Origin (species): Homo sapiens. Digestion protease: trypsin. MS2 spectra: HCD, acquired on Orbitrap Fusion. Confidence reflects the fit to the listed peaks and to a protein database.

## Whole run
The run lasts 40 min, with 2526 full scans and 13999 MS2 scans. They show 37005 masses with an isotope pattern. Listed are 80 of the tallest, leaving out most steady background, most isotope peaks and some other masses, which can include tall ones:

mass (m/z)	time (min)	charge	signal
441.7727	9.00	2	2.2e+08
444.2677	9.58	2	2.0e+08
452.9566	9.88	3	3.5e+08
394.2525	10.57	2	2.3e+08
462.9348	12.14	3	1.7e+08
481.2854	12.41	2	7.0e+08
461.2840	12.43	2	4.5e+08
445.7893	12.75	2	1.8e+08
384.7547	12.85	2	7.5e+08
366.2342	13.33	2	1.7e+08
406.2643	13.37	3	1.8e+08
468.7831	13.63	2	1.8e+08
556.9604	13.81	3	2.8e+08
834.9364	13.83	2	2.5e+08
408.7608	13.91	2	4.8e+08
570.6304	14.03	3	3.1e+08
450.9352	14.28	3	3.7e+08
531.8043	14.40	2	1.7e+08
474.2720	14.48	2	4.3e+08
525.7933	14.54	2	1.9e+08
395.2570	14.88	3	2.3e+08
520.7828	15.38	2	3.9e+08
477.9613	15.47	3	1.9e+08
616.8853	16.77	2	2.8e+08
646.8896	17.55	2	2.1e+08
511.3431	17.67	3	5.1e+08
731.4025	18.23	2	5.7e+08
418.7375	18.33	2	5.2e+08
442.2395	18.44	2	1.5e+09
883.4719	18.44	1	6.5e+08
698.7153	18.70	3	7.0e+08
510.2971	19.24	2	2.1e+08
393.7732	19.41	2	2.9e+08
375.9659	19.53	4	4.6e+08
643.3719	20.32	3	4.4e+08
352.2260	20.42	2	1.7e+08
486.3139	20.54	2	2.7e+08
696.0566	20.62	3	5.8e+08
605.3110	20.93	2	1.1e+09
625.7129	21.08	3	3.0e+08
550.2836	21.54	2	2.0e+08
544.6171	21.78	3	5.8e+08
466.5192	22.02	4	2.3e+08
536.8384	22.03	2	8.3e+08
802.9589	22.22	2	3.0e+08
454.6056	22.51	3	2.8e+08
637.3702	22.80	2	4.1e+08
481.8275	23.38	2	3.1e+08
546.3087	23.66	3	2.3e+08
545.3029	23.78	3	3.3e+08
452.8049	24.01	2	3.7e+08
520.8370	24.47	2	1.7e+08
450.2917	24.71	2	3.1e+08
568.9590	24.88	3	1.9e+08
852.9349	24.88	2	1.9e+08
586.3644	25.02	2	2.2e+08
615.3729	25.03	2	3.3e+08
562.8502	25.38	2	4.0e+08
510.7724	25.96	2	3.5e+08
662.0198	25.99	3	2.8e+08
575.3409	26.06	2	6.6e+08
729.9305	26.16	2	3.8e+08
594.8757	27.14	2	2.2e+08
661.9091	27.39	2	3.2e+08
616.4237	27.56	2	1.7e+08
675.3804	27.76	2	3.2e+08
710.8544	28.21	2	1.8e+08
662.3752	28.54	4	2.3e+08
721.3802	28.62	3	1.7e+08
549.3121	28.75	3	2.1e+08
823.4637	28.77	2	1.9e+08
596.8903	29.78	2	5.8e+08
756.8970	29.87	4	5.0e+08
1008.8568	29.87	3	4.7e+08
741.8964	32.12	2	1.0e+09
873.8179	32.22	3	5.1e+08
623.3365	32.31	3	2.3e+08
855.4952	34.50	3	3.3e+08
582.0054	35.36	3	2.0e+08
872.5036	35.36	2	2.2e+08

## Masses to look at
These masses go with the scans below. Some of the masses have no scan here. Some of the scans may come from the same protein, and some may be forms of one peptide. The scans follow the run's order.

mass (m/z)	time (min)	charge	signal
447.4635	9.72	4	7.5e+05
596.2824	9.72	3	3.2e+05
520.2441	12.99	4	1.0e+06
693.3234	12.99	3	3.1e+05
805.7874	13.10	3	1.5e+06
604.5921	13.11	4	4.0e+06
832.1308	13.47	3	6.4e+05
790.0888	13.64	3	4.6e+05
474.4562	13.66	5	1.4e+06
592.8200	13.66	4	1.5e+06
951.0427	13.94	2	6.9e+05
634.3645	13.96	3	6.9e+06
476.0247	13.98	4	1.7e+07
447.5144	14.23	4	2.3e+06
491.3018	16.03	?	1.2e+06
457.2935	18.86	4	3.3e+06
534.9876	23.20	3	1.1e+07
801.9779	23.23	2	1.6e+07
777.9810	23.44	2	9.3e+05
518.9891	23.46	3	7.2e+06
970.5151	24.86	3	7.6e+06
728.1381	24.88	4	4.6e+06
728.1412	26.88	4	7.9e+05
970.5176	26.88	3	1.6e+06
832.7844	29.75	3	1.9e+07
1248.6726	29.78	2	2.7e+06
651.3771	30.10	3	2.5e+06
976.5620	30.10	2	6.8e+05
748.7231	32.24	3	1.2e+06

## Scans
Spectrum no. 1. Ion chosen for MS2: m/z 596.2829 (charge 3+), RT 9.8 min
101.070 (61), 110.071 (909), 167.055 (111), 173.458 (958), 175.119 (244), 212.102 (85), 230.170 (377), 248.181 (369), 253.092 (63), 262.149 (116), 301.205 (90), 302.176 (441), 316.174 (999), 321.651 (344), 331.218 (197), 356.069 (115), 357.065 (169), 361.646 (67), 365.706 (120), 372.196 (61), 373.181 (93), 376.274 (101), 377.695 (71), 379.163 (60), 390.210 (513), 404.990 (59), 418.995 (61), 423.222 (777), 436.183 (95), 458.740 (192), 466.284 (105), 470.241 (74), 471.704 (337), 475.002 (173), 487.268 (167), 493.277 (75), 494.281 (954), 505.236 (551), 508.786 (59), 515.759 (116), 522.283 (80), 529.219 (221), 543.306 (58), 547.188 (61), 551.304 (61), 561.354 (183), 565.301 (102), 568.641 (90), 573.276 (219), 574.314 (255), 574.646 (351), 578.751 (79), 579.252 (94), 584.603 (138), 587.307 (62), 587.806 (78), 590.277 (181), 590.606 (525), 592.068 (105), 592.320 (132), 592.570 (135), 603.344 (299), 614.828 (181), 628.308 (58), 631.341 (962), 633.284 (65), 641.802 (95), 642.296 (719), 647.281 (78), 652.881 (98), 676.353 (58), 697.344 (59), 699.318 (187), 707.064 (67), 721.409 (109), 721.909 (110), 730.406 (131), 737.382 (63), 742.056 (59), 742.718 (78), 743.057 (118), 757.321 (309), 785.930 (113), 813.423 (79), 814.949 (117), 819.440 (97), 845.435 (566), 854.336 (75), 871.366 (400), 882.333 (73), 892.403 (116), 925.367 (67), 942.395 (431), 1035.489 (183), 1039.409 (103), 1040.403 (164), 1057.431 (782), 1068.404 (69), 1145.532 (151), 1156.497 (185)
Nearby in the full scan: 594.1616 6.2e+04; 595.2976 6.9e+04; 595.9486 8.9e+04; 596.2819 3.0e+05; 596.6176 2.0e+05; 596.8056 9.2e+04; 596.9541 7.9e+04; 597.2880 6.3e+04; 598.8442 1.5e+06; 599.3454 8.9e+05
Proposed sequence: [+229.1629]-TYHVDANDHDQSR, very strong, 99%
From: Semenogelin-1 (SEMG1, P04279)
Peak labels: 316.174: b3(2+), 631.341: b3, 494.281: b2, 110.071: immonium H, 1057.431: y9, 423.222: b5(2+), 642.296: y5, 845.435: b5, 505.236: y4, 590.606: precursor-NH3(3+), 390.210: y3, 942.395: y8, 871.366: y7, 230.170: cleaved tag, 321.651: y5(2+), 471.704: y8(2+), 757.321: y6, 603.344: a3, 175.119: y1, 529.219: y9(2+), 573.276: b8(2+), 331.218: b1, 458.740: b6(2+), 699.318: b10(2+), 1156.497: y10, 590.277: precursor-H2O(3+), 1040.403: y9-NH3, 1145.532: b8, 730.406: b4, 365.706: b4(2+), 515.759: b7(2+), 262.149: y2, 466.284: a2, 1039.409: y9-H2O, 641.802: b9(2+), 436.183: y7(2+), 579.252: y10(2+) M+1, 373.181: y3-NH3, 578.751: y10(2+), 647.281: y11(2+), 854.336: y7-NH3, 925.367: y8-NH3, 633.284: b9-NH3(2+), 253.092: int. DH, 101.070: immonium Q, 372.196: y3-H2O, 379.163: y6(2+)

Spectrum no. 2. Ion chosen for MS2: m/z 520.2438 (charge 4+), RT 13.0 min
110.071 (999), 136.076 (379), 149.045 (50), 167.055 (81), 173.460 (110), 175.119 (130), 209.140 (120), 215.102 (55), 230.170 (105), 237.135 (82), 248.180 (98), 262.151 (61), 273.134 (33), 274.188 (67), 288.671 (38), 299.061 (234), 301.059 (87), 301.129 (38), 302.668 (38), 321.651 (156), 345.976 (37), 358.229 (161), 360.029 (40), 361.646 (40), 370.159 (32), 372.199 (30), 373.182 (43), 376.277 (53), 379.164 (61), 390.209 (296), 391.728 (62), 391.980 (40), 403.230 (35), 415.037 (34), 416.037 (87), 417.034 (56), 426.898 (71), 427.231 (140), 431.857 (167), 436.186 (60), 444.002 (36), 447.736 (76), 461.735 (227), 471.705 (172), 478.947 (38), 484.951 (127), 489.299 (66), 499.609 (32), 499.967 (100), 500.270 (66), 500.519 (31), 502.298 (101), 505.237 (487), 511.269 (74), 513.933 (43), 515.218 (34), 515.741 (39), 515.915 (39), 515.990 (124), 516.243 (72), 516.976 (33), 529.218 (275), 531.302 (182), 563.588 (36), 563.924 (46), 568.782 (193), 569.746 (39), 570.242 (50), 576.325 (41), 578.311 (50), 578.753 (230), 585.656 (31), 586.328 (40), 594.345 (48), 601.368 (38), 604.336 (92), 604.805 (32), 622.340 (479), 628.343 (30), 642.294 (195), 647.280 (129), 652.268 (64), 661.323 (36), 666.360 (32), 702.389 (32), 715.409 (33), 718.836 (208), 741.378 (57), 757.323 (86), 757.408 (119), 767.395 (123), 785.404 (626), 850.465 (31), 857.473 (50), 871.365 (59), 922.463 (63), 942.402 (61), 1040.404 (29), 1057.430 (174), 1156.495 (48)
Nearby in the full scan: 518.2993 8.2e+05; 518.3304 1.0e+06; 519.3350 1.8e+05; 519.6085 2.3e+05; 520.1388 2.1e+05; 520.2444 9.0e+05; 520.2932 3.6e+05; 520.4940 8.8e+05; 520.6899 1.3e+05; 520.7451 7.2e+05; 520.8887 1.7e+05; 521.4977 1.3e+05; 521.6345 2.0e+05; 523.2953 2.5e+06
Relative to scan 1, this peptide measures about 291.12 Da heavier. The peaks in common include scan 1's y7(2+), y8, y8(2+), y9, y9(2+), y10, y10(2+) and y11(2+). Shifted by that mass, divided by the ion's charge: that scan's b1 to 622.340 (b3 here), b2 to 785.404 (b4 here), b3 to 922.463 (b5 here), b3(2+) to 461.735 (b5(2+) here), b4(2+) to 511.269 (b6(2+) here).
Proposed sequence: [+229.1629]-QYTYHVDANDHDQSR, very strong, 99%
From: Semenogelin-1 (SEMG1, P04279)
Peak labels: 110.071: immonium H, 785.404: b4, 505.237: y4, 622.340: b3, 136.076: immonium Y, 390.209: y3, 529.218: y9(2+), 578.753: y10(2+), 461.735: b5(2+), 718.836: b10(2+), 642.294: y5, 568.782: b7(2+), 1057.430: y9, 471.705: y8(2+), 431.857: y11(3+), 358.229: b1, 321.651: y5(2+), 175.119: y1, 647.280: y11(2+), 515.990: precursor-NH3(4+), 767.395: b4-H2O, 209.140: int. HV-CO, 757.408: a4, 230.170: cleaved tag, 757.323: y6, 237.135: int. HV, 511.269: b6(2+), 516.243: precursor-NH3(4+) M+1, 922.463: b5, 262.151: y2, 379.164: y6(2+), 942.402: y8, 436.186: y7(2+), 871.365: y7, 215.102: int. VD, 570.242: y10-NH3(2+), 594.345: a3, 1156.495: y10, 563.924: b12(3+) M+1, 373.182: y3-NH3, 515.741: precursor-H2O(4+), 569.746: y10-H2O(2+), 301.129: int. YH, 661.323: b9(2+), 563.588: b12(3+), 273.134: int. YH-CO, 370.159: y6-H2O(2+), 372.199: y3-H2O, 1040.404: y9-NH3

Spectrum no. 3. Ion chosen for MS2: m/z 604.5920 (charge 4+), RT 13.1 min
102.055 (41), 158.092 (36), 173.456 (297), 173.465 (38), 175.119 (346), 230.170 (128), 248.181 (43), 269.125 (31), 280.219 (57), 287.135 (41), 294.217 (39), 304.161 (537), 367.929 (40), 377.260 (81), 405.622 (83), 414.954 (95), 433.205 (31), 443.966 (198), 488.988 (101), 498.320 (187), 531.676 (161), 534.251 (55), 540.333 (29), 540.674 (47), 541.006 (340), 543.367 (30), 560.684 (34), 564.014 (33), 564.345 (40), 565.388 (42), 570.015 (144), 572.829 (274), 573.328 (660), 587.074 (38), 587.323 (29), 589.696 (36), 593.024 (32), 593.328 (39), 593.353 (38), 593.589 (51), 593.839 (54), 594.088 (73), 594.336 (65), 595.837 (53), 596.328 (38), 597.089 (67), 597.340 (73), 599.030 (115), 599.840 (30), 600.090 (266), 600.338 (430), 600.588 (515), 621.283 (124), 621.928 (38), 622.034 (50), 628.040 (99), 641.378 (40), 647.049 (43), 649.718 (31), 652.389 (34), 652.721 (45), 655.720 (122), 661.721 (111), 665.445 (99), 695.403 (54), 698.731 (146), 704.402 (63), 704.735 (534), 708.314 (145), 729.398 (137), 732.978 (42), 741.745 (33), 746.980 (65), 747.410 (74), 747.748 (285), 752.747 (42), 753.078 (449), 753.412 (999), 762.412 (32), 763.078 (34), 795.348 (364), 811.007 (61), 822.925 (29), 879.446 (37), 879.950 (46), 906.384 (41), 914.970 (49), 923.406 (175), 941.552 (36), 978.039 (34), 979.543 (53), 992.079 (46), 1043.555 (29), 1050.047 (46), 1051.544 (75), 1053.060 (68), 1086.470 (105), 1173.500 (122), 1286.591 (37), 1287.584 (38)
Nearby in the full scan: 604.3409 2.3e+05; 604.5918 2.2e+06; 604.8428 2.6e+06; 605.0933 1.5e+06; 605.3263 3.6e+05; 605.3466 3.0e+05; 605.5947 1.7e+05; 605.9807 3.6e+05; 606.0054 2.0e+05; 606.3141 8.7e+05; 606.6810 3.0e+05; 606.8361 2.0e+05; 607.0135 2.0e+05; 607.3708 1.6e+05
Proposed sequence: [+229.1629]-K[+229.1629]ANK[+229.1629]ISYQSSSTEER, very strong, 99%
From: Semenogelin-1 (SEMG1, P04279)
Peak labels: 304.161: y2, 704.735: b13(3+), 600.588: precursor-NH3(4+) M+1, 600.338: precursor-NH3(4+), 795.348: y7, 175.119: y1, 541.006: b8(3+), 747.748: b14(3+), 600.090: precursor-H2O(4+), 443.966: b6(3+), 498.320: b7(3+), 923.406: y8, 708.314: y6, 570.015: b9(3+), 230.170: cleaved tag, 621.283: y5, 1173.500: y10, 599.030: b10(3+), 661.721: b12(3+), 1086.470: y9, 665.445: b6(2+), 628.040: b11(3+), 414.954: b5(3+), 377.260: b4(3+), 746.980: b7(2+), 811.007: b8(2+), 534.251: y4, 914.970: y14(2+), 879.950: y13(2+) M+1, 992.079: b12(2+), 565.388: b4(2+), 102.055: immonium E, 287.135: y2-NH3, 906.384: y8-NH3, 294.217: b1(2+), 1287.584: y11 M+1, 621.928: b5(2+), 1286.591: y11, 879.446: y13(2+), 158.092: y1-NH3, 941.552: b11(2+), 433.205: y3

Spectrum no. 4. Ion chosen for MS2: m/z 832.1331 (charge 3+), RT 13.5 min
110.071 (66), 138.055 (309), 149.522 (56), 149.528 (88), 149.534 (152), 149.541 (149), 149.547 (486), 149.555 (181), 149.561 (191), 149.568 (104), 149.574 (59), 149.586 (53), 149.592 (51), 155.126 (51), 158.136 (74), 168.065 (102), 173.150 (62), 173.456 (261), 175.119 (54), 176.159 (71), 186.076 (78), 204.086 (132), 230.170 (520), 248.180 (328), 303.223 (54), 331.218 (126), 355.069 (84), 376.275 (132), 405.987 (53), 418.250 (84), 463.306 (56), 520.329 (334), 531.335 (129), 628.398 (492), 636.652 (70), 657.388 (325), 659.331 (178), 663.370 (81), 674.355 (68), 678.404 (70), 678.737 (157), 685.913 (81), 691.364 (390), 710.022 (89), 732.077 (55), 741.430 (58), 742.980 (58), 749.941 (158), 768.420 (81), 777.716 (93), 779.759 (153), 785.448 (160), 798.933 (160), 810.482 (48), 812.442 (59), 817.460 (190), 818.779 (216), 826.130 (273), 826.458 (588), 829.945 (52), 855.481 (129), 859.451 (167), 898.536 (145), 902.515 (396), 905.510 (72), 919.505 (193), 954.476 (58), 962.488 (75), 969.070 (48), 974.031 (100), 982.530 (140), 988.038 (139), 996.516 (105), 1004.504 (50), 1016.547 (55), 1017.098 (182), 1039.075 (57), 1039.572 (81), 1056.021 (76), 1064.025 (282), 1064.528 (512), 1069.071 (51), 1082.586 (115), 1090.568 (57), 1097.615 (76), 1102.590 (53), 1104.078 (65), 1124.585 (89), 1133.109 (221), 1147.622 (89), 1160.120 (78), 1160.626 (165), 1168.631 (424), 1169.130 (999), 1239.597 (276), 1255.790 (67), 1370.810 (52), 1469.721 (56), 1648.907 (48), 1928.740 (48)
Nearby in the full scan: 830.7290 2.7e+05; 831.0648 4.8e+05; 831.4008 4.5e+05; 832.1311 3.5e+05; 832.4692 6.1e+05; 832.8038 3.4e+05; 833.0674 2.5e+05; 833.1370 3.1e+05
Proposed sequence: [+229.1629]-TSLC[+57.0215]PAHQDK[+229.1629]LQHGSK[+229.1629], very strong, 99%
From: Semenogelin-1 (SEMG1, P04279)
Peak labels: 826.458: precursor-NH3(3+), 230.170: cleaved tag, 628.398: y7(2+), 902.515: y12(2+), 691.364: b4, 520.329: y3, 657.388: y4, 1239.597: b9, 826.130: precursor-H2O(3+), 919.505: b12(2+), 859.451: b6, 798.933: b10(2+), 785.448: y5, 749.941: y9(2+), 898.536: y6, 982.530: y13(2+), 988.038: b13(2+), 376.275: y1, 855.481: b11(2+), 531.335: b3, 331.218: b1, 1082.586: y15(2+), 996.516: b7, 1124.585: b8, 418.250: b2, 663.370: a4, 1039.572: y14(2+) M+1, 768.420: y5-NH3, 685.913: y8(2+), 1255.790: y7, 110.071: immonium H, 741.430: y9-NH3(2+), 1039.075: y14(2+), 463.306: y2, 1016.547: b14(2+), 303.223: a1, 1370.810: y8

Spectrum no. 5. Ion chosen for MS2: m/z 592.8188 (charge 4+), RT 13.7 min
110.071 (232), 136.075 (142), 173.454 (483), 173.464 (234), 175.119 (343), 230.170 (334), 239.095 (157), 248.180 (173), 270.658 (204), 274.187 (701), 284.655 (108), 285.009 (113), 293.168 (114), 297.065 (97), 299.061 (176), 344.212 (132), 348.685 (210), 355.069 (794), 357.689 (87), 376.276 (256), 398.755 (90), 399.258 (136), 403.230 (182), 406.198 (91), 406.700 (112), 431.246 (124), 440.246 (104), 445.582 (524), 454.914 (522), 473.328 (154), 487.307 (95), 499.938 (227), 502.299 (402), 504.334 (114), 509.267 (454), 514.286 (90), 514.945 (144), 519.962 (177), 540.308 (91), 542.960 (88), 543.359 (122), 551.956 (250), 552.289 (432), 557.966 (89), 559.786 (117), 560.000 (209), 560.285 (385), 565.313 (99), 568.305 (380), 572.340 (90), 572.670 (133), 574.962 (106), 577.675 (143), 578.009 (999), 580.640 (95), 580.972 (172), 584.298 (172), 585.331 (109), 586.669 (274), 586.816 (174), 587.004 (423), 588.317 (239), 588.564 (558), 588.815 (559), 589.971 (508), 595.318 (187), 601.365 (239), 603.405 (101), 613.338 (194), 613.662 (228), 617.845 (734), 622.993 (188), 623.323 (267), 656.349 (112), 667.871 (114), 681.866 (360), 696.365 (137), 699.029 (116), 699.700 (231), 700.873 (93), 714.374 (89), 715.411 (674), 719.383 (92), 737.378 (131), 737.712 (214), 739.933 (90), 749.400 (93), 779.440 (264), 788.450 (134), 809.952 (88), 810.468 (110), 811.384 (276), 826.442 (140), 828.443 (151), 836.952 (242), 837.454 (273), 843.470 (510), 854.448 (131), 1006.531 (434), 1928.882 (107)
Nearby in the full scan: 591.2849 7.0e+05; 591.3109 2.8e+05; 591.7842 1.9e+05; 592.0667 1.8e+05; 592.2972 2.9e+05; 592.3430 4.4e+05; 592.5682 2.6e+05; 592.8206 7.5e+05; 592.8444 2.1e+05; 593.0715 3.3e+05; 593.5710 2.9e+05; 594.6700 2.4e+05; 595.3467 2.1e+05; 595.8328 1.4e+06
Proposed sequence: [+229.1629]-NSHQN[+0.9840]K[+229.1629]GHYQNVVEVR, very strong, 99%
From: Semenogelin-1 (SEMG1, P04279)
Peak labels: 274.187: y2, 715.411: y6, 588.815: precursor-NH3(4+) M+1, 588.564: precursor-NH3(4+), 454.914: b8(3+), 843.470: y7, 589.971: b11(3+), 509.267: b9(3+), 1006.531: y8, 552.289: b10(3+) M+1, 502.299: y4, 568.305: b3, 681.866: b8(2+), 175.119: y1, 230.170: cleaved tag, 811.384: b5, 837.454: y12(2+) M+1, 623.323: b12(3+) M+1, 779.440: y11(2+), 551.956: b10(3+), 836.952: y12(2+), 588.317: precursor-H2O(4+), 601.365: y5, 110.071: immonium H, 348.685: b4(2+), 613.338: b7(2+), 622.993: b12(3+), 403.230: y3, 519.962: y11(3+), 828.443: y12-NH3(2+), 136.075: immonium Y, 826.442: y7-NH3, 696.365: b4, 344.212: b1, 431.246: b2, 699.029: b14(3+), 284.655: b3(2+), 406.198: b5(2+), 540.308: a3

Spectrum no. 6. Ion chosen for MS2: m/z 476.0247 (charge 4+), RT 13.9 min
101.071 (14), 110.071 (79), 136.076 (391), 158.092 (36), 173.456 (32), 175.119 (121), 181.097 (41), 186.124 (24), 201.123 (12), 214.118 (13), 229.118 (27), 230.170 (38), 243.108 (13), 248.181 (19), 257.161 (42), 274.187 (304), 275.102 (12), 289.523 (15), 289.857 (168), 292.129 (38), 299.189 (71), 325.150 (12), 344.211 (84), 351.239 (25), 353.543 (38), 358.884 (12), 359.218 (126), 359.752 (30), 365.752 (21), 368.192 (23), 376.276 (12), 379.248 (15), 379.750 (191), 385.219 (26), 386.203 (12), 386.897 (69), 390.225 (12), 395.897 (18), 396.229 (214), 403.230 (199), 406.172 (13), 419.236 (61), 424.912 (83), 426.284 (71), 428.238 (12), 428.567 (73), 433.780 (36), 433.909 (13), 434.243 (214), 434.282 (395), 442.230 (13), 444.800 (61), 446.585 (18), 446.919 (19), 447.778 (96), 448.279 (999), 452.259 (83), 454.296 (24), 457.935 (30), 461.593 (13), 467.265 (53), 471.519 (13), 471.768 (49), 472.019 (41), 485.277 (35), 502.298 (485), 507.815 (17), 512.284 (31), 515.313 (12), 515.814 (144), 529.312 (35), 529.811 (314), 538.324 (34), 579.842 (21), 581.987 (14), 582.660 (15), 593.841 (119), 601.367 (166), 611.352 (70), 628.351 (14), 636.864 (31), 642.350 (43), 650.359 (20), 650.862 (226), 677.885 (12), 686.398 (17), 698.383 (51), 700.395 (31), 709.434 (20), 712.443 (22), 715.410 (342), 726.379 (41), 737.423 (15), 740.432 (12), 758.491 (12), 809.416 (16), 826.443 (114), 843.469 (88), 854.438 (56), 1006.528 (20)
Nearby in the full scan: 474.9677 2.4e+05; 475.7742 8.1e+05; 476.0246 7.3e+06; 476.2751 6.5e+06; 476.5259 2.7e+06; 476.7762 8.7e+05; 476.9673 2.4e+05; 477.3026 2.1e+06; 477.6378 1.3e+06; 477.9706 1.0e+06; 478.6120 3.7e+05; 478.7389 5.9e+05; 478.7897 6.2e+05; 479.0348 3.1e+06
Against scan 5, the neutral mass is about 467.18 Da lighter. The peaks in common include scan 5's y1, y2, y3, y4, y5, y6, y7 and y8. Moved by the same mass, divided by the ion's charge: scan 5's b7(2+) to 379.750 (b3(2+) here), b8(2+) to 448.279 (b4(2+) here), b8(3+) to 299.189 (b4(3+) here), b9(3+) to 353.543 (b5(3+) here), b10(3+) to 396.229 (b6(3+) here).
Proposed sequence: [+229.1629]-NK[+229.1629]GHYQNVVEVR, very strong, 99%
From: Semenogelin-1 (SEMG1, P04279)
Peak labels: 448.279: b4(2+), 502.298: y4, 136.076: immonium Y, 715.410: y6, 529.811: b5(2+), 274.187: y2, 650.862: b7(2+), 396.229: b6(3+), 434.243: b7(3+), 403.230: y3, 379.750: b3(2+), 601.367: y5, 175.119: y1, 593.841: b6(2+), 826.443: y7-NH3, 843.469: y7, 344.211: b1, 110.071: immonium H, 299.189: b4(3+), 467.265: b8(3+), 698.383: y6-NH3, 471.768: precursor-NH3(4+), 642.350: b7-NH3(2+), 257.161: y2-NH3, 472.019: precursor-NH3(4+) M+1, 230.170: cleaved tag, 353.543: b5(3+), 292.129: int. YQ, 158.092: y1-NH3, 700.395: b8(2+), 229.118: int. VE, 385.219: y3-H2O, 351.239: b2(2+), 186.124: int. NV-CO, 1006.528: y8, 101.071: immonium Q, 214.118: int. NV, 471.519: precursor-H2O(4+), 442.230: int. NVVE, 406.172: int. YQN, 243.108: int. QN, 386.203: y3-NH3, 758.491: b3, 390.225: y11(4+), 201.123: int. VE-CO

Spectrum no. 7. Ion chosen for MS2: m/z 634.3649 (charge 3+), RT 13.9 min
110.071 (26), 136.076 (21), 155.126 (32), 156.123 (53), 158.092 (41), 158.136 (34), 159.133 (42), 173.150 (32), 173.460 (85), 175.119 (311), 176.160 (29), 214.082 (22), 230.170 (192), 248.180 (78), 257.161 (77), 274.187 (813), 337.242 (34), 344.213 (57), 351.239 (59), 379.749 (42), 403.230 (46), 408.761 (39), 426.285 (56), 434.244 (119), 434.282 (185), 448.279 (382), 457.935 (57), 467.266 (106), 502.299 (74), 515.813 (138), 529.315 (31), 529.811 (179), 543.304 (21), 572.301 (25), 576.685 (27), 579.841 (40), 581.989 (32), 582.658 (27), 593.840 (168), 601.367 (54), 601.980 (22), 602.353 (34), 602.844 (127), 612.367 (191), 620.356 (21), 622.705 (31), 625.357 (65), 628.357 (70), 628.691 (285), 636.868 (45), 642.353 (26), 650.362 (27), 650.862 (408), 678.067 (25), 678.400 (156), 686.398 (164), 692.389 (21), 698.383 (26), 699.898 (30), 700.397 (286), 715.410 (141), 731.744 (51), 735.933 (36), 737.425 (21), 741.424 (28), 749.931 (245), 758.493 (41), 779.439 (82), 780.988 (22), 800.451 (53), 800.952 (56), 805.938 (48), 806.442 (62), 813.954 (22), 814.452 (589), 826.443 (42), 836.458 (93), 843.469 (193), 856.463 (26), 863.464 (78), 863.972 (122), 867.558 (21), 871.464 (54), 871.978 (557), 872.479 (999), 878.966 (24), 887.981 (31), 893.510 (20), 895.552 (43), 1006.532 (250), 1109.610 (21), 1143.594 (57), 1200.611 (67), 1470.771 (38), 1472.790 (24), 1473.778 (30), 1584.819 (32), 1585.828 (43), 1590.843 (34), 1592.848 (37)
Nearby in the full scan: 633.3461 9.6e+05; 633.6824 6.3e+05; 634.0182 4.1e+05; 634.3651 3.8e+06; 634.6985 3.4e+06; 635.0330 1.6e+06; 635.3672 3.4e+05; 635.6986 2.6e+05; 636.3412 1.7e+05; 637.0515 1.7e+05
Same neutral mass as scan 6, in a different charge state and at about the same time. The peaks in common include that scan's y1, y2, y3, y4, y5, y6, y7 and y8.
Proposed sequence: [+229.1629]-NK[+229.1629]GHYQNVVEVR, very strong, 99%
From: Semenogelin-1 (SEMG1, P04279)
Peak labels: 274.187: y2, 814.452: b10(2+), 650.862: b7(2+), 448.279: b4(2+), 175.119: y1, 700.397: b8(2+), 628.691: precursor-NH3(3+), 1006.532: y8, 749.931: b9(2+), 843.469: y7, 230.170: cleaved tag, 529.811: b5(2+), 593.840: b6(2+), 715.410: y6, 779.439: y11(2+), 257.161: y2-NH3, 502.299: y4, 628.357: precursor-H2O(3+), 1200.611: y10, 806.442: b10-NH3(2+) M+1, 351.239: b2(2+), 1143.594: y9, 344.213: b1, 601.367: y5, 805.938: b10-NH3(2+), 403.230: y3, 895.552: b4, 826.443: y7-NH3, 379.749: b3(2+), 158.092: y1-NH3, 758.493: b3, 741.424: b9-NH3(2+), 110.071: immonium H, 642.353: b7-NH3(2+), 698.383: y6-NH3, 572.301: y9(2+), 867.558: a4, 136.076: immonium Y

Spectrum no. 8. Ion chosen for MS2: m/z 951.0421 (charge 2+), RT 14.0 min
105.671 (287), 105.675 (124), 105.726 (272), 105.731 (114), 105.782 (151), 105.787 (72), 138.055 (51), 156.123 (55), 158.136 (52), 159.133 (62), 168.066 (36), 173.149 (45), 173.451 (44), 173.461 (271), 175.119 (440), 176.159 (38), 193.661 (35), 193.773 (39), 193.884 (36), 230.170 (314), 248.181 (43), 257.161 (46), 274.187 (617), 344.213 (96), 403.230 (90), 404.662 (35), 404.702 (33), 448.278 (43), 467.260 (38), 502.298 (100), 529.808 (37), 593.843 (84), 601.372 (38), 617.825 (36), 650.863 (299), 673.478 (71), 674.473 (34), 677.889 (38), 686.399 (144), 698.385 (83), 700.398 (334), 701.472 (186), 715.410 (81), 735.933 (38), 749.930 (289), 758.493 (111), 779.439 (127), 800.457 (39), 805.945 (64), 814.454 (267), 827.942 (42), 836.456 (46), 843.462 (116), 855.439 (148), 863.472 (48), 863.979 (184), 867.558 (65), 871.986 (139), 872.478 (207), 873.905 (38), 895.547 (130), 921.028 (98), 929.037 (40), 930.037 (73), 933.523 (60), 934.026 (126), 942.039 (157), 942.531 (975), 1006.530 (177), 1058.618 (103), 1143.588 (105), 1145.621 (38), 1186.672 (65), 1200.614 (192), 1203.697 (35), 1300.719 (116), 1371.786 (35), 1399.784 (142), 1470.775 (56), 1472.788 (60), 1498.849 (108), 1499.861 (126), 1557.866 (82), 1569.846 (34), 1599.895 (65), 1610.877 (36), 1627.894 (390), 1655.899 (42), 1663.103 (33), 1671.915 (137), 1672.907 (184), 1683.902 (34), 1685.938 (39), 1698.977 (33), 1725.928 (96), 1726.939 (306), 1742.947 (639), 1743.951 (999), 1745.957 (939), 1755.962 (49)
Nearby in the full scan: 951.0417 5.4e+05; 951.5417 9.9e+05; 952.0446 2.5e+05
The same neutral mass as scan 6, in a different charge state and at about the same time. The peaks in common include that scan's y1, y2, y3, y4, y5, y6, y7 and y8.
Proposed sequence: [+229.1629]-NK[+229.1629]GHYQNVVEVR, very strong, 99%
From: Semenogelin-1 (SEMG1, P04279)
Peak labels: 942.531: precursor-NH3(2+), 274.187: y2, 175.119: y1, 1627.894: b10, 700.398: b8(2+), 230.170: cleaved tag, 650.863: b7(2+), 749.930: b9(2+), 814.454: b10(2+), 1200.614: y10, 701.472: b2, 863.979: b11(2+), 1006.530: y8, 942.039: precursor-H2O(2+), 1399.784: b8, 895.547: b4, 779.439: y11(2+), 1499.861: b9 M+1, 1300.719: b7, 843.462: y7, 758.493: b3, 1498.849: b9, 1143.588: y9, 1058.618: b5, 502.298: y4, 344.213: b1, 403.230: y3, 593.843: b6(2+), 698.385: y6-NH3, 1557.866: y11, 715.410: y6, 673.478: a2, 1186.672: b6, 867.558: a4, 1599.895: a10, 805.945: b10-NH3(2+), 257.161: y2-NH3, 601.372: y5, 1610.877: b10-NH3, 1371.786: a8

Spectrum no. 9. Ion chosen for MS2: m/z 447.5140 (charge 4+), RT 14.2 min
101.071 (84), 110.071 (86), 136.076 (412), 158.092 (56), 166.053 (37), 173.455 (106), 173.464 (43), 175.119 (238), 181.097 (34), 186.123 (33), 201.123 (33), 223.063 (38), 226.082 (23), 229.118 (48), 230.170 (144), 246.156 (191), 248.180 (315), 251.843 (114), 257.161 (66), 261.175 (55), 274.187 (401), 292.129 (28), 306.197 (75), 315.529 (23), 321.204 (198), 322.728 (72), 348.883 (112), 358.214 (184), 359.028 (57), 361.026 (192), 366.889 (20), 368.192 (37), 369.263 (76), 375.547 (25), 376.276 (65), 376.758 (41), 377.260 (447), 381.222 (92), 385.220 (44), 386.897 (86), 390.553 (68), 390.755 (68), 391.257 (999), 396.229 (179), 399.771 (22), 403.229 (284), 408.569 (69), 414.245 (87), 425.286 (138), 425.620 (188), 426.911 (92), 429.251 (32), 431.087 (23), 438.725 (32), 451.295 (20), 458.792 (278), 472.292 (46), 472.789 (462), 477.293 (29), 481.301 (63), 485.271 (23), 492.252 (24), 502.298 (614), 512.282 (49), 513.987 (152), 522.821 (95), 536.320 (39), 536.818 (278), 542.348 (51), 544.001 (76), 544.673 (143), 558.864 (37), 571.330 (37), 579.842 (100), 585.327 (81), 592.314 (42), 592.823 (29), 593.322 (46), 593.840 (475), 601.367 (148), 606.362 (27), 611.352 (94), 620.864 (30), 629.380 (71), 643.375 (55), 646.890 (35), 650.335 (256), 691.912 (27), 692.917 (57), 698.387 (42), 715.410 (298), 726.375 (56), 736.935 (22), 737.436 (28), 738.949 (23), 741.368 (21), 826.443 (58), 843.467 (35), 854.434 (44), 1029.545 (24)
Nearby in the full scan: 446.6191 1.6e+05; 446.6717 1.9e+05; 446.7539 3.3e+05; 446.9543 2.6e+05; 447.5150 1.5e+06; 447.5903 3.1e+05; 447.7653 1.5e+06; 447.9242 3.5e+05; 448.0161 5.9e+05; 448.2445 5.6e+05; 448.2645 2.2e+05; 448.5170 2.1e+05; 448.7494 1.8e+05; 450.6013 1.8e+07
Compared with scan 8, this peptide measures about 114.04 Da lighter. The peaks in common include scan 8's y1, y2, y3, y4, y5, y6 and y7. Moved by the same mass, divided by the ion's charge: that scan's b6(2+) to 536.818 (b5(2+) here), b7(2+) to 593.840 (b6(2+) here), b8(2+) to 643.375 (b7(2+) here).
Proposed sequence: [+229.1629]-K[+229.1629]GHYQNVVEVR, very strong, 99%
From: Semenogelin-1 (SEMG1, P04279)
Peak labels: 391.257: b3(2+), 502.298: y4, 593.840: b6(2+), 472.789: b4(2+), 136.076: immonium Y, 274.187: y2, 715.410: y6, 403.229: y3, 536.818: b5(2+), 175.119: y1, 396.229: b6(3+), 601.367: y5, 230.170: cleaved tag, 110.071: immonium H, 101.071: immonium Q, 585.327: b6-NH3(2+), 322.728: b2(2+), 257.161: y2-NH3, 826.443: y7-NH3, 158.092: y1-NH3, 643.375: b7(2+), 261.175: b3(3+), 229.118: int. VE, 385.220: y3-H2O, 698.387: y6-NH3, 843.467: y7, 201.123: int. VE-CO, 429.251: b7(3+), 292.129: int. YQ, 315.529: b4(3+), 485.271: y4-NH3

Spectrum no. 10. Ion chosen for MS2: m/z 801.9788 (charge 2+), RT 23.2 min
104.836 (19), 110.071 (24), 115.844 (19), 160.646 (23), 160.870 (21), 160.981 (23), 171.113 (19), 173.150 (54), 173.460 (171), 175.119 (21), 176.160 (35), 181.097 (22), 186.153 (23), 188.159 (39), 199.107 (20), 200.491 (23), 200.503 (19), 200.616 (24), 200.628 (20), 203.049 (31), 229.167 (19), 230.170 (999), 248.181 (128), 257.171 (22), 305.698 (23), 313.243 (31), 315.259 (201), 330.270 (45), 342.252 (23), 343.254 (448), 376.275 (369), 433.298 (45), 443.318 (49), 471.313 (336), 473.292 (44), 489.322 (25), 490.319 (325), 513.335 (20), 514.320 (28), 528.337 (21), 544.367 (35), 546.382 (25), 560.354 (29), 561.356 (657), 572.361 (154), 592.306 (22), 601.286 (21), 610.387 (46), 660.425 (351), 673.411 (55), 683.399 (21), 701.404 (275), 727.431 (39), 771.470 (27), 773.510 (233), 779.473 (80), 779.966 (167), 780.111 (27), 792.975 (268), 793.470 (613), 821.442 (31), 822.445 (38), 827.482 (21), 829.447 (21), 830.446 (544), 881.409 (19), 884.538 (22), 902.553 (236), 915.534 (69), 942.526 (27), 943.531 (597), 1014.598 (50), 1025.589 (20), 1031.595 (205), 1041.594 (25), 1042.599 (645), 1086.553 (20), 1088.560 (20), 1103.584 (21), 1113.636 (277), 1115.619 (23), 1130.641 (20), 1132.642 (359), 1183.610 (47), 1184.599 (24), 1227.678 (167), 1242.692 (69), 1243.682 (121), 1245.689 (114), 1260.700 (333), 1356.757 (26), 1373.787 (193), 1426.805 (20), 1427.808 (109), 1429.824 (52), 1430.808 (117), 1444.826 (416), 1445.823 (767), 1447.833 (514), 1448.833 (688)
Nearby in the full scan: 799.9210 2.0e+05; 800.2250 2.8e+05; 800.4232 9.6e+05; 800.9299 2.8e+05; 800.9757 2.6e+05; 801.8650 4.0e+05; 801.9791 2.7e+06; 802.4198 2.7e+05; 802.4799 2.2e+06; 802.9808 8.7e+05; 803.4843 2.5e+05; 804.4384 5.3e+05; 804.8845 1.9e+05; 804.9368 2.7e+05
Proposed sequence: [+229.1629]-LQTEELVANK[+229.1629], very strong, 99%
From: Semenogelin-1 (SEMG1, P04279)
Peak labels: 230.170: cleaved tag, 561.356: y3, 1042.599: b7, 793.470: precursor-NH3(2+), 943.531: b6, 830.446: b5, 343.254: b1, 376.275: y1, 1132.642: y8, 660.425: y4, 471.313: b2, 1260.700: y9, 490.319: y2, 1113.636: b8, 701.404: b4, 792.975: precursor-H2O(2+), 902.553: y6, 773.510: y5, 1031.595: y7, 315.259: a1, 1227.678: b9, 572.361: b3, 1243.682: y9-NH3, 915.534: a6, 1242.692: y9-H2O, 673.411: a4, 1014.598: a7, 443.318: a2, 473.292: y2-NH3, 544.367: a3, 1115.619: y8-NH3, 884.538: y6-H2O, 683.399: b4-H2O, 171.113: int. VA

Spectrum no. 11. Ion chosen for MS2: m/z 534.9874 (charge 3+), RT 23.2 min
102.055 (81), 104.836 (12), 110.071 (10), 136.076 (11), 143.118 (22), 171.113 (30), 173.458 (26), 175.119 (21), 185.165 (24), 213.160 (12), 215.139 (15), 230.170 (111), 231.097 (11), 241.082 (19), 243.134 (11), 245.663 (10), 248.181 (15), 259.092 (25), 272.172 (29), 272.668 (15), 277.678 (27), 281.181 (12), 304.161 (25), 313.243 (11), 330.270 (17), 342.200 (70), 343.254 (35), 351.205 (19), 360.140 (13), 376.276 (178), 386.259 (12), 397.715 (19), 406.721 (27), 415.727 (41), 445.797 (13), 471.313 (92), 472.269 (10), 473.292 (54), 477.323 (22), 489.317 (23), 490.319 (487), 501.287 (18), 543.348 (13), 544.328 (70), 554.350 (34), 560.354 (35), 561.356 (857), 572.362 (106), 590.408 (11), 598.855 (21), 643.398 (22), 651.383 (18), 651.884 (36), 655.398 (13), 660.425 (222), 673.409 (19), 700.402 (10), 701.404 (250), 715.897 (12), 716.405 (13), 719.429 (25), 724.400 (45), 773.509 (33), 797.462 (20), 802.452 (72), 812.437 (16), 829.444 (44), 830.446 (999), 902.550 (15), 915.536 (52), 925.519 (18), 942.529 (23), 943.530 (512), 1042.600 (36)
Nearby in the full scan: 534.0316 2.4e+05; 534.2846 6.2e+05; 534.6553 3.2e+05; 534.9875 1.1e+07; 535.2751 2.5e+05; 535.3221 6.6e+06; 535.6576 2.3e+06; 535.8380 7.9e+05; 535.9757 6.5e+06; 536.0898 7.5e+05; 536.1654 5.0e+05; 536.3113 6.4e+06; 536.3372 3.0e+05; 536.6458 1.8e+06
Same neutral mass as scan 10, at another charge and at about the same time. Recurring here: scan 10's b6, b7, y1, y2, y3, y4, y5 and y6.
Proposed sequence: [+229.1629]-LQTEELVANK[+229.1629], very strong, 99%
From: Semenogelin-1 (SEMG1, P04279)
Peak labels: 830.446: b5, 561.356: y3, 943.530: b6, 490.319: y2, 701.404: b4, 660.425: y4, 376.276: y1, 230.170: cleaved tag, 572.362: b3, 471.313: b2, 102.055: immonium E, 802.452: a5, 544.328: y3-NH3, 342.200: int. ELV, 473.292: y2-NH3, 915.536: a6, 1042.600: b7, 343.254: b1, 554.350: b3-H2O, 773.509: y5, 171.113: int. VA, 259.092: int. EE, 185.165: int. LV-CO, 643.398: y4-NH3, 143.118: int. VA-CO, 241.082: int. EE-H2O, 673.409: a4, 925.519: b6-H2O, 812.437: b5-H2O, 215.139: int. EL-CO, 272.668: y3-NH3(2+), 902.550: y6, 543.348: y3-H2O, 360.140: int. TEE, 213.160: int. LV, 281.181: y3(2+), 231.097: int. TE, 243.134: int. EL, 245.663: y2(2+)

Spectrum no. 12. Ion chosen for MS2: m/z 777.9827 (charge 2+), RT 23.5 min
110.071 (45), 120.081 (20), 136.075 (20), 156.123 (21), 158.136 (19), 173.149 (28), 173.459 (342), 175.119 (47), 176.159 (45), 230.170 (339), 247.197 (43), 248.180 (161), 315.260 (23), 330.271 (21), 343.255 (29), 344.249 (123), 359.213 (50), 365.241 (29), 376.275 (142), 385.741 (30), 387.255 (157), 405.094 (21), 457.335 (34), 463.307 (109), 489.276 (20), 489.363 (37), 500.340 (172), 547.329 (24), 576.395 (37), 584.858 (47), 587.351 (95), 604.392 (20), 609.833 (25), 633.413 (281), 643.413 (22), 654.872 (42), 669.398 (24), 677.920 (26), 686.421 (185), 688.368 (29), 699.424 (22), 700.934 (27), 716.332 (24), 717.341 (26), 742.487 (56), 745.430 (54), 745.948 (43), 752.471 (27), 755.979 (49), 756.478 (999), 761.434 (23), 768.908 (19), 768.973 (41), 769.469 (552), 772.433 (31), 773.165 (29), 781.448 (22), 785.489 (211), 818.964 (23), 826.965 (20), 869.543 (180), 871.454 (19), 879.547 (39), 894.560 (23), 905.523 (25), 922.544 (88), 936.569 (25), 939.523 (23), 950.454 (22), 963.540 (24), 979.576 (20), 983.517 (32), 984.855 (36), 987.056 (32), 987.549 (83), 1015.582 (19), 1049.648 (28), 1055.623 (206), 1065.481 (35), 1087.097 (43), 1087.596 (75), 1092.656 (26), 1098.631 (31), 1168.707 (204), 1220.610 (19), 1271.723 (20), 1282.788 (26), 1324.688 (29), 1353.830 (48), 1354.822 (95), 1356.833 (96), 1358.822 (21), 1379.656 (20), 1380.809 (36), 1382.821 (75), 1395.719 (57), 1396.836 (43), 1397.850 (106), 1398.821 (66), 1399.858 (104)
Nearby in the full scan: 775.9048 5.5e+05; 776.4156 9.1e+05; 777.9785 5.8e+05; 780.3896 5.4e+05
Proposed sequence: [+229.1629]-R[+0.9840]LWVHGLSK[+229.1629], strong, 90%
From: Semenogelin-1 (SEMG1, P04279) (or a close relative)
Peak labels: 769.469: precursor-NH3(2+), 230.170: cleaved tag, 633.413: y4, 785.489: b4, 1055.623: y7, 1168.707: y8, 686.421: b3, 869.543: y6, 500.340: b2, 387.255: b1, 376.275: y1, 463.307: y2, 922.544: b5, 584.858: y8(2+), 110.071: immonium H, 768.973: precursor-H2O(2+), 576.395: y3, 385.741: y5(2+), 752.471: y5-H2O, 1092.656: b7, 905.523: b5-NH3, 669.398: b3-NH3, 894.560: a5, 979.576: b6

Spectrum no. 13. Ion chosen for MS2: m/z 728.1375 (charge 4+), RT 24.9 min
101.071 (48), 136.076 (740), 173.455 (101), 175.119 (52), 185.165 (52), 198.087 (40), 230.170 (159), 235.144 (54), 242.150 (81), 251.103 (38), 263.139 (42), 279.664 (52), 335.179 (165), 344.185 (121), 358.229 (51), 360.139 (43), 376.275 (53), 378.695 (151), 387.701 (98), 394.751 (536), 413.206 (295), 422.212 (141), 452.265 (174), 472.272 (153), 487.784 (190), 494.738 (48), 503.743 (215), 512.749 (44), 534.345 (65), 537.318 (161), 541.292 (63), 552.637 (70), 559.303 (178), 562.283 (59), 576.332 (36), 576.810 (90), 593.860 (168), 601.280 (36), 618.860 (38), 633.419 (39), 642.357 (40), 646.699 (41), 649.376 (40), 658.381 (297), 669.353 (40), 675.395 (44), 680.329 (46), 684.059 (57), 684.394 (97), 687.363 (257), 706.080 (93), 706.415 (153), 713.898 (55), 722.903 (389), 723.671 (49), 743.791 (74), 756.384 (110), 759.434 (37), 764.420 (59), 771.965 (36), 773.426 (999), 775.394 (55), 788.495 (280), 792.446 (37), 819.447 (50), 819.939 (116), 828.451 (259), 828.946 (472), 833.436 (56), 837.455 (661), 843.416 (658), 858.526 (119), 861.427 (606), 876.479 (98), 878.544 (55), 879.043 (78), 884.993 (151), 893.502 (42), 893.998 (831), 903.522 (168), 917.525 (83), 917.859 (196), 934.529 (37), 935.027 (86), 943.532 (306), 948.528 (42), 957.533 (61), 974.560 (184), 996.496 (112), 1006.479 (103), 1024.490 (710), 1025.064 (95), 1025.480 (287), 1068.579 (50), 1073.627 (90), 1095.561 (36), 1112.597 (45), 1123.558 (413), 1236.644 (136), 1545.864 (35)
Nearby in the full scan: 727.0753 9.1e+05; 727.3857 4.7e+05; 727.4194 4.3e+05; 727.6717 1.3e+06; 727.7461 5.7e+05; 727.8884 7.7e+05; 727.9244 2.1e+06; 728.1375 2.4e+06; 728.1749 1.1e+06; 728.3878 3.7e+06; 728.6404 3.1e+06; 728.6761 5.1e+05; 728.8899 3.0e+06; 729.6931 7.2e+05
Proposed sequence: [+229.1629]-QGGSQSSYVLQTEELVAN[+0.9840]K[+229.1629]QQR, very strong, 99%
From: Semenogelin-1 (SEMG1, P04279)
Peak labels: 773.426: y11(2+), 893.998: y13(2+), 136.076: immonium Y, 1024.490: b8, 837.455: y12(2+), 843.416: b7-H2O, 861.427: b7, 394.751: y4(2+), 828.946: y12-NH3(2+), 1123.558: b9, 722.903: y10(2+), 943.532: y14(2+), 658.381: y9(2+), 788.495: y4, 828.451: y12-H2O(2+), 687.363: b5, 487.784: y6(2+), 974.560: y6, 559.303: b4, 452.265: y5(2+), 903.522: y5, 593.860: y8(2+), 537.318: y7(2+), 230.170: cleaved tag, 472.272: b3, 884.993: y13-H2O(2+), 1236.644: b10, 996.496: a8, 756.384: b6-H2O, 1006.479: b8-H2O, 1025.064: y15(2+), 1073.627: y7, 935.027: y14-NH3(2+), 242.150: int. LQ, 541.292: b4-H2O, 957.533: y6-NH3, 764.420: y11-H2O(2+), 833.436: a7, 713.898: y10-H2O(2+), 235.144: int. YV-CO, 175.119: y1, 358.229: b1, 1068.579: y16(2+), 101.071: immonium Q, 360.139: int. TEE, 263.139: int. YV, 669.353: b5-H2O, 649.376: y9-H2O(2+), 251.103: int. SY, 934.529: y14-H2O(2+), 1095.561: a9

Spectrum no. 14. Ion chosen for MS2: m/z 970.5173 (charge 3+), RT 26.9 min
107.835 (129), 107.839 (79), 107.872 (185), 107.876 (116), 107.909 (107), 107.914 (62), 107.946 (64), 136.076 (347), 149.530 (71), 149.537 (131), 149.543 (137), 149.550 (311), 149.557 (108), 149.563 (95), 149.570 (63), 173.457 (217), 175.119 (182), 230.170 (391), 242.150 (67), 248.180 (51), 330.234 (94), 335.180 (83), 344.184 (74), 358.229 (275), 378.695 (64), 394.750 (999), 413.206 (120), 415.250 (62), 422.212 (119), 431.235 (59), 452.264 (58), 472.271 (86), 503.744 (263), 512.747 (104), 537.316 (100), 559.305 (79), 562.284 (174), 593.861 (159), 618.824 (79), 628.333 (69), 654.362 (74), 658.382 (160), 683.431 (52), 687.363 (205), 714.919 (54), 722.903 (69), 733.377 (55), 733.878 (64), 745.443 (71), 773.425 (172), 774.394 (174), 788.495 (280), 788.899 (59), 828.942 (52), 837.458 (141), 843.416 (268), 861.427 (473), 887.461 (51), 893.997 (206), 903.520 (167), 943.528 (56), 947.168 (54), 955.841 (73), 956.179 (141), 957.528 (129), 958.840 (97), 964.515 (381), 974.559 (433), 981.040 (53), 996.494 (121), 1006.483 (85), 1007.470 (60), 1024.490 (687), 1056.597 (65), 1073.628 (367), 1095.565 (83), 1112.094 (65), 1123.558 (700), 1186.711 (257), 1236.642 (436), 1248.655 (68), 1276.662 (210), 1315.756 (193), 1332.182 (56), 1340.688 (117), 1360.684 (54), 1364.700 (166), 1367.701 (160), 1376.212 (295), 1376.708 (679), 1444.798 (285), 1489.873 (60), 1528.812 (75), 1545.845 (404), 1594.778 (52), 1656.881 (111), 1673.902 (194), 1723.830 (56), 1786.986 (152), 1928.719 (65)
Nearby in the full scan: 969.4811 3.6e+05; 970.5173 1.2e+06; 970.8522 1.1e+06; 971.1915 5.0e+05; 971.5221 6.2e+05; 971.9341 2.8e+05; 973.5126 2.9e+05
Same neutral mass as scan 13, in a different charge state, but 2 min later. Recurring here: that scan's y7(2+), y8(2+), y9(2+), y10(2+), y11(2+), y12(2+), y13(2+) and y14(2+).
Proposed sequence: [+229.1629]-QGGSQSSYVLQTEELVAN[+0.9840]K[+229.1629]QQR, very strong, 99%
From: Semenogelin-1 (SEMG1, P04279)
Peak labels: 394.750: y4(2+), 1123.558: b9, 1024.490: b8, 861.427: b7, 1236.642: b10, 974.559: y6, 1545.845: y11, 230.170: cleaved tag, 964.515: precursor-H2O(3+), 1073.628: y7, 136.076: immonium Y, 1444.798: y10, 788.495: y4, 358.229: b1, 843.416: b7-H2O, 1186.711: y8, 1276.662: y21(2+), 893.997: y13(2+), 687.363: b5, 1673.902: y12, 1315.756: y9, 175.119: y1, 774.394: b6, 773.425: y11(2+), 903.520: y5, 1364.700: b11, 658.382: y9(2+), 593.861: y8(2+), 1786.986: y13, 837.458: y12(2+), 957.528: y6-NH3, 996.494: a8, 1656.881: y12-NH3, 537.316: y7(2+), 330.234: a1, 472.271: b3, 1006.483: b8-H2O, 1095.565: a9, 559.305: b4, 1528.812: y11-NH3, 722.903: y10(2+), 242.150: int. LQ, 1112.094: y17(2+), 1056.597: y7-NH3, 415.250: b2, 1007.470: b8-NH3, 431.235: y3, 452.264: y5(2+), 1723.830: b14, 943.528: y14(2+), 1594.778: b13, 828.942: y12-NH3(2+)

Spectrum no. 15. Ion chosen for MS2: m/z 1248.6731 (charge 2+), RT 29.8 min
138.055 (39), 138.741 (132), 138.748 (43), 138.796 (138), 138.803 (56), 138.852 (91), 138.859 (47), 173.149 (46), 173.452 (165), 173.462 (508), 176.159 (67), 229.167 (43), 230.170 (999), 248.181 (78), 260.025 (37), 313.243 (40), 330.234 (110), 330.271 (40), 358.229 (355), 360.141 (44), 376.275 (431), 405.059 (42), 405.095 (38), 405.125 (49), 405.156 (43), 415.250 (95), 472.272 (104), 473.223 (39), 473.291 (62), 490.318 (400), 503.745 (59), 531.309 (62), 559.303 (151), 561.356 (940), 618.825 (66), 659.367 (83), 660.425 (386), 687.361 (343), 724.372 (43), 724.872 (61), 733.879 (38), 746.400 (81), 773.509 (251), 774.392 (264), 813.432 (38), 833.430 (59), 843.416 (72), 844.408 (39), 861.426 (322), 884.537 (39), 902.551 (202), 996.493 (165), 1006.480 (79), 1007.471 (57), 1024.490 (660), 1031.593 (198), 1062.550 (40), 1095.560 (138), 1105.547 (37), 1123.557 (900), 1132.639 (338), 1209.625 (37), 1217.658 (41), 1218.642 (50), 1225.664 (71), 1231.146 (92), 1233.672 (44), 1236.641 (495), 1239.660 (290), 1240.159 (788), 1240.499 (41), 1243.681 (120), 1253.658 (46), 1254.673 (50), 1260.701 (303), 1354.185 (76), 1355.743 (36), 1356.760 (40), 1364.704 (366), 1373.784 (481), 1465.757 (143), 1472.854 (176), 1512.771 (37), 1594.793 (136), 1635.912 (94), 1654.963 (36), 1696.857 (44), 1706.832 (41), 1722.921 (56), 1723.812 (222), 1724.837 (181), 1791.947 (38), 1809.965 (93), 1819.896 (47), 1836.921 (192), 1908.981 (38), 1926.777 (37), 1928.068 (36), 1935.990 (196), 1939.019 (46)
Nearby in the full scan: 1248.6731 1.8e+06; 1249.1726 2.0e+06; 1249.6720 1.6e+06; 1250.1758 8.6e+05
Relative to scan 10, this peptide measures about 893.39 Da heavier. Shared peaks include that scan's y2, y3, y4, y5, y6, y7, y8 and y9. Moved by the same mass: that scan's b1 to 1236.641 (b10 here), b2 to 1364.704 (b11 here), b3 to 1465.757 (b12 here), b4 to 1594.793 (b13 here), b6 to 1836.921 (b15 here).
Proposed sequence: [+229.1629]-QGGSQSSYVLQTEELVANK[+229.1629], very strong, 99%
From: Semenogelin-1 (SEMG1, P04279)
Peak labels: 230.170: cleaved tag, 561.356: y3, 1123.557: b9, 1240.159: precursor-NH3(2+), 1024.490: b8, 1236.641: b10, 1373.784: y10, 376.275: y1, 490.318: y2, 660.425: y4, 1364.704: b11, 358.229: b1, 687.361: b5, 1132.639: y8, 861.426: b7, 1260.701: y9, 1239.660: precursor-H2O(2+), 774.392: b6, 773.509: y5, 902.551: y6, 1031.593: y7, 1935.990: b16, 1836.921: b15, 1472.854: y11, 996.493: a8, 559.303: b4, 1465.757: b12, 1095.560: a9, 1594.793: b13, 1243.681: y9-NH3, 330.234: a1, 472.272: b3, 415.250: b2, 1635.912: y12, 1809.965: y14, 659.367: a5, 746.400: a6, 1006.480: b8-H2O, 843.416: b7-H2O, 473.291: y2-NH3, 531.309: a4, 833.430: a7, 1007.471: b8-NH3, 1218.642: b10-H2O, 1819.896: b15-NH3, 360.141: int. TEE, 1356.760: y10-NH3, 884.537: y6-H2O, 473.223: int. TEEL, 1105.547: b9-H2O

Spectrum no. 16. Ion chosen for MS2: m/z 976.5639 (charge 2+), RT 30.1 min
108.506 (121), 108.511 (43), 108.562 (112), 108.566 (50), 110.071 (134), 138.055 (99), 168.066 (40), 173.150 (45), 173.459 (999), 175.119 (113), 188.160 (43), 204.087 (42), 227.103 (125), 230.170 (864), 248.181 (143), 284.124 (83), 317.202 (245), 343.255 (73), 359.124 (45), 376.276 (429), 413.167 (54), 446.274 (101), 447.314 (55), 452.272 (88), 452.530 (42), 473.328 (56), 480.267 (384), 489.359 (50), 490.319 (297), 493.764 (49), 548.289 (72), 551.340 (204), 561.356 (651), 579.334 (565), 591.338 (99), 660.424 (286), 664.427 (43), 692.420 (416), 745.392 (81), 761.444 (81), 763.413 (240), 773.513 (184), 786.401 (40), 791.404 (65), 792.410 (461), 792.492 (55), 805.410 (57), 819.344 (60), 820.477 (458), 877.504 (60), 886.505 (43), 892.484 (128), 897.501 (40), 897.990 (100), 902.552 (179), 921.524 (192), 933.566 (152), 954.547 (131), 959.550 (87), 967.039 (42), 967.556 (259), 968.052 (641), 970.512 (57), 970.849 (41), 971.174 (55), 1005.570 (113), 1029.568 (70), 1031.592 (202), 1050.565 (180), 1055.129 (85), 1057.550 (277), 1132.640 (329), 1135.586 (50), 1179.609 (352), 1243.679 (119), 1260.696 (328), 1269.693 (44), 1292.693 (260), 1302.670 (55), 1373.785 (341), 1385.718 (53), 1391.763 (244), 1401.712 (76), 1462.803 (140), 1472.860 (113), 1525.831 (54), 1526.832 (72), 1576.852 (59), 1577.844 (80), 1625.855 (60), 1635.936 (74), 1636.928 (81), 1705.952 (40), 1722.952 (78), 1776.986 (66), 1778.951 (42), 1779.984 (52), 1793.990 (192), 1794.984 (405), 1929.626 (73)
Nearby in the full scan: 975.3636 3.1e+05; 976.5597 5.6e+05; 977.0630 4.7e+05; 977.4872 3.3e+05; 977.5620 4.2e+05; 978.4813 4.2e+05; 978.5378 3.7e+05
Against scan 10, this peptide measures about 349.17 Da heavier. Shared peaks include scan 10's y2, y3, y4, y5, y6, y7, y8 and y9. Shifted by that mass: that scan's b1 to 692.420 (b4 here), b2 to 820.477 (b5 here), b3 to 921.524 (b6 here), b4 to 1050.565 (b7 here), b5 to 1179.609 (b8 here).
Proposed sequence: [+229.1629]-SYVLQTEELVANK[+229.1629], very strong, 99%
From: Semenogelin-1 (SEMG1, P04279)
Peak labels: 230.170: cleaved tag, 561.356: y3, 968.052: precursor-NH3(2+), 579.334: b3, 820.477: b5, 376.276: y1, 692.420: b4, 480.267: b2, 1179.609: b8, 1373.785: y10, 1132.640: y8, 1260.696: y9, 490.319: y2, 660.424: y4, 1292.693: b9, 967.556: precursor-H2O(2+), 317.202: b1, 1391.763: b10, 551.340: a3, 1031.592: y7, 921.524: b6, 773.513: y5, 1050.565: b7, 902.552: y6, 1462.803: b11, 1243.679: y9-NH3, 1472.860: y11, 452.272: a2, 1577.844: b12 M+1, 1576.852: b12, 664.427: a4

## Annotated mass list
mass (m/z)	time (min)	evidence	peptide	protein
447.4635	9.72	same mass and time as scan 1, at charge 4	[+229.1629]-TYHVDANDHDQSR	SEMG1
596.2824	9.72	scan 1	[+229.1629]-TYHVDANDHDQSR	SEMG1
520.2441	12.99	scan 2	[+229.1629]-QYTYHVDANDHDQSR	SEMG1
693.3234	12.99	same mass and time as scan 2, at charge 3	[+229.1629]-QYTYHVDANDHDQSR	SEMG1
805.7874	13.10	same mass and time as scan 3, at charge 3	[+229.1629]-K[+229.1629]ANK[+229.1629]ISYQSSSTEER	SEMG1
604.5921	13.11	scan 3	[+229.1629]-K[+229.1629]ANK[+229.1629]ISYQSSSTEER	SEMG1
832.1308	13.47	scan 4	[+229.1629]-TSLC[+57.0215]PAHQDK[+229.1629]LQHGSK[+229.1629]	SEMG1
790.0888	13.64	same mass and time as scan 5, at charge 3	[+229.1629]-NSHQN[+0.9840]K[+229.1629]GHYQNVVEVR	SEMG1
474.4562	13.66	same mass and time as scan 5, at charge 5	[+229.1629]-NSHQN[+0.9840]K[+229.1629]GHYQNVVEVR	SEMG1
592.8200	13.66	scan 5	[+229.1629]-NSHQN[+0.9840]K[+229.1629]GHYQNVVEVR	SEMG1
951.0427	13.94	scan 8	[+229.1629]-NK[+229.1629]GHYQNVVEVR	SEMG1
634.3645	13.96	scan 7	[+229.1629]-NK[+229.1629]GHYQNVVEVR	SEMG1
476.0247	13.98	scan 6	[+229.1629]-NK[+229.1629]GHYQNVVEVR	SEMG1
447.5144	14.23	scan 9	[+229.1629]-K[+229.1629]GHYQNVVEVR	SEMG1
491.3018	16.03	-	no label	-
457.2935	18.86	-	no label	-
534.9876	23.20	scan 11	[+229.1629]-LQTEELVANK[+229.1629]	SEMG1
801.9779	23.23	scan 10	[+229.1629]-LQTEELVANK[+229.1629]	SEMG1
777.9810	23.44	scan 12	[+229.1629]-R[+0.9840]LWVHGLSK[+229.1629]	SEMG1 (or a close relative)
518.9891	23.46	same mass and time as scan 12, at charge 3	[+229.1629]-R[+0.9840]LWVHGLSK[+229.1629]	SEMG1 (or a close relative)
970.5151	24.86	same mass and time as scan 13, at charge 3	[+229.1629]-QGGSQSSYVLQTEELVAN[+0.9840]K[+229.1629]QQR	SEMG1
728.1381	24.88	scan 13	[+229.1629]-QGGSQSSYVLQTEELVAN[+0.9840]K[+229.1629]QQR	SEMG1
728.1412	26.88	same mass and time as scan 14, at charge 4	[+229.1629]-QGGSQSSYVLQTEELVAN[+0.9840]K[+229.1629]QQR	SEMG1
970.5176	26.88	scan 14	[+229.1629]-QGGSQSSYVLQTEELVAN[+0.9840]K[+229.1629]QQR	SEMG1
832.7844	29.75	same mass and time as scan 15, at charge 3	[+229.1629]-QGGSQSSYVLQTEELVANK[+229.1629]	SEMG1
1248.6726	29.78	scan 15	[+229.1629]-QGGSQSSYVLQTEELVANK[+229.1629]	SEMG1
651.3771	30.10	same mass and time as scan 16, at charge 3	[+229.1629]-SYVLQTEELVANK[+229.1629]	SEMG1
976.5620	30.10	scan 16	[+229.1629]-SYVLQTEELVANK[+229.1629]	SEMG1
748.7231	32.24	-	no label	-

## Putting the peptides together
- Scans 1, 2, 3, 4, 5, 6, 7, 8, 9, 10, 11, 12, 13, 14, 15 and 16: 12 peptides of Semenogelin-1 (SEMG1, P04279). These scans cover residues 66-80, 165-173, 187-208, 212-227, 236-251 and 282-296 of its 462 residues. 1 of the peptides could also come from a close relative.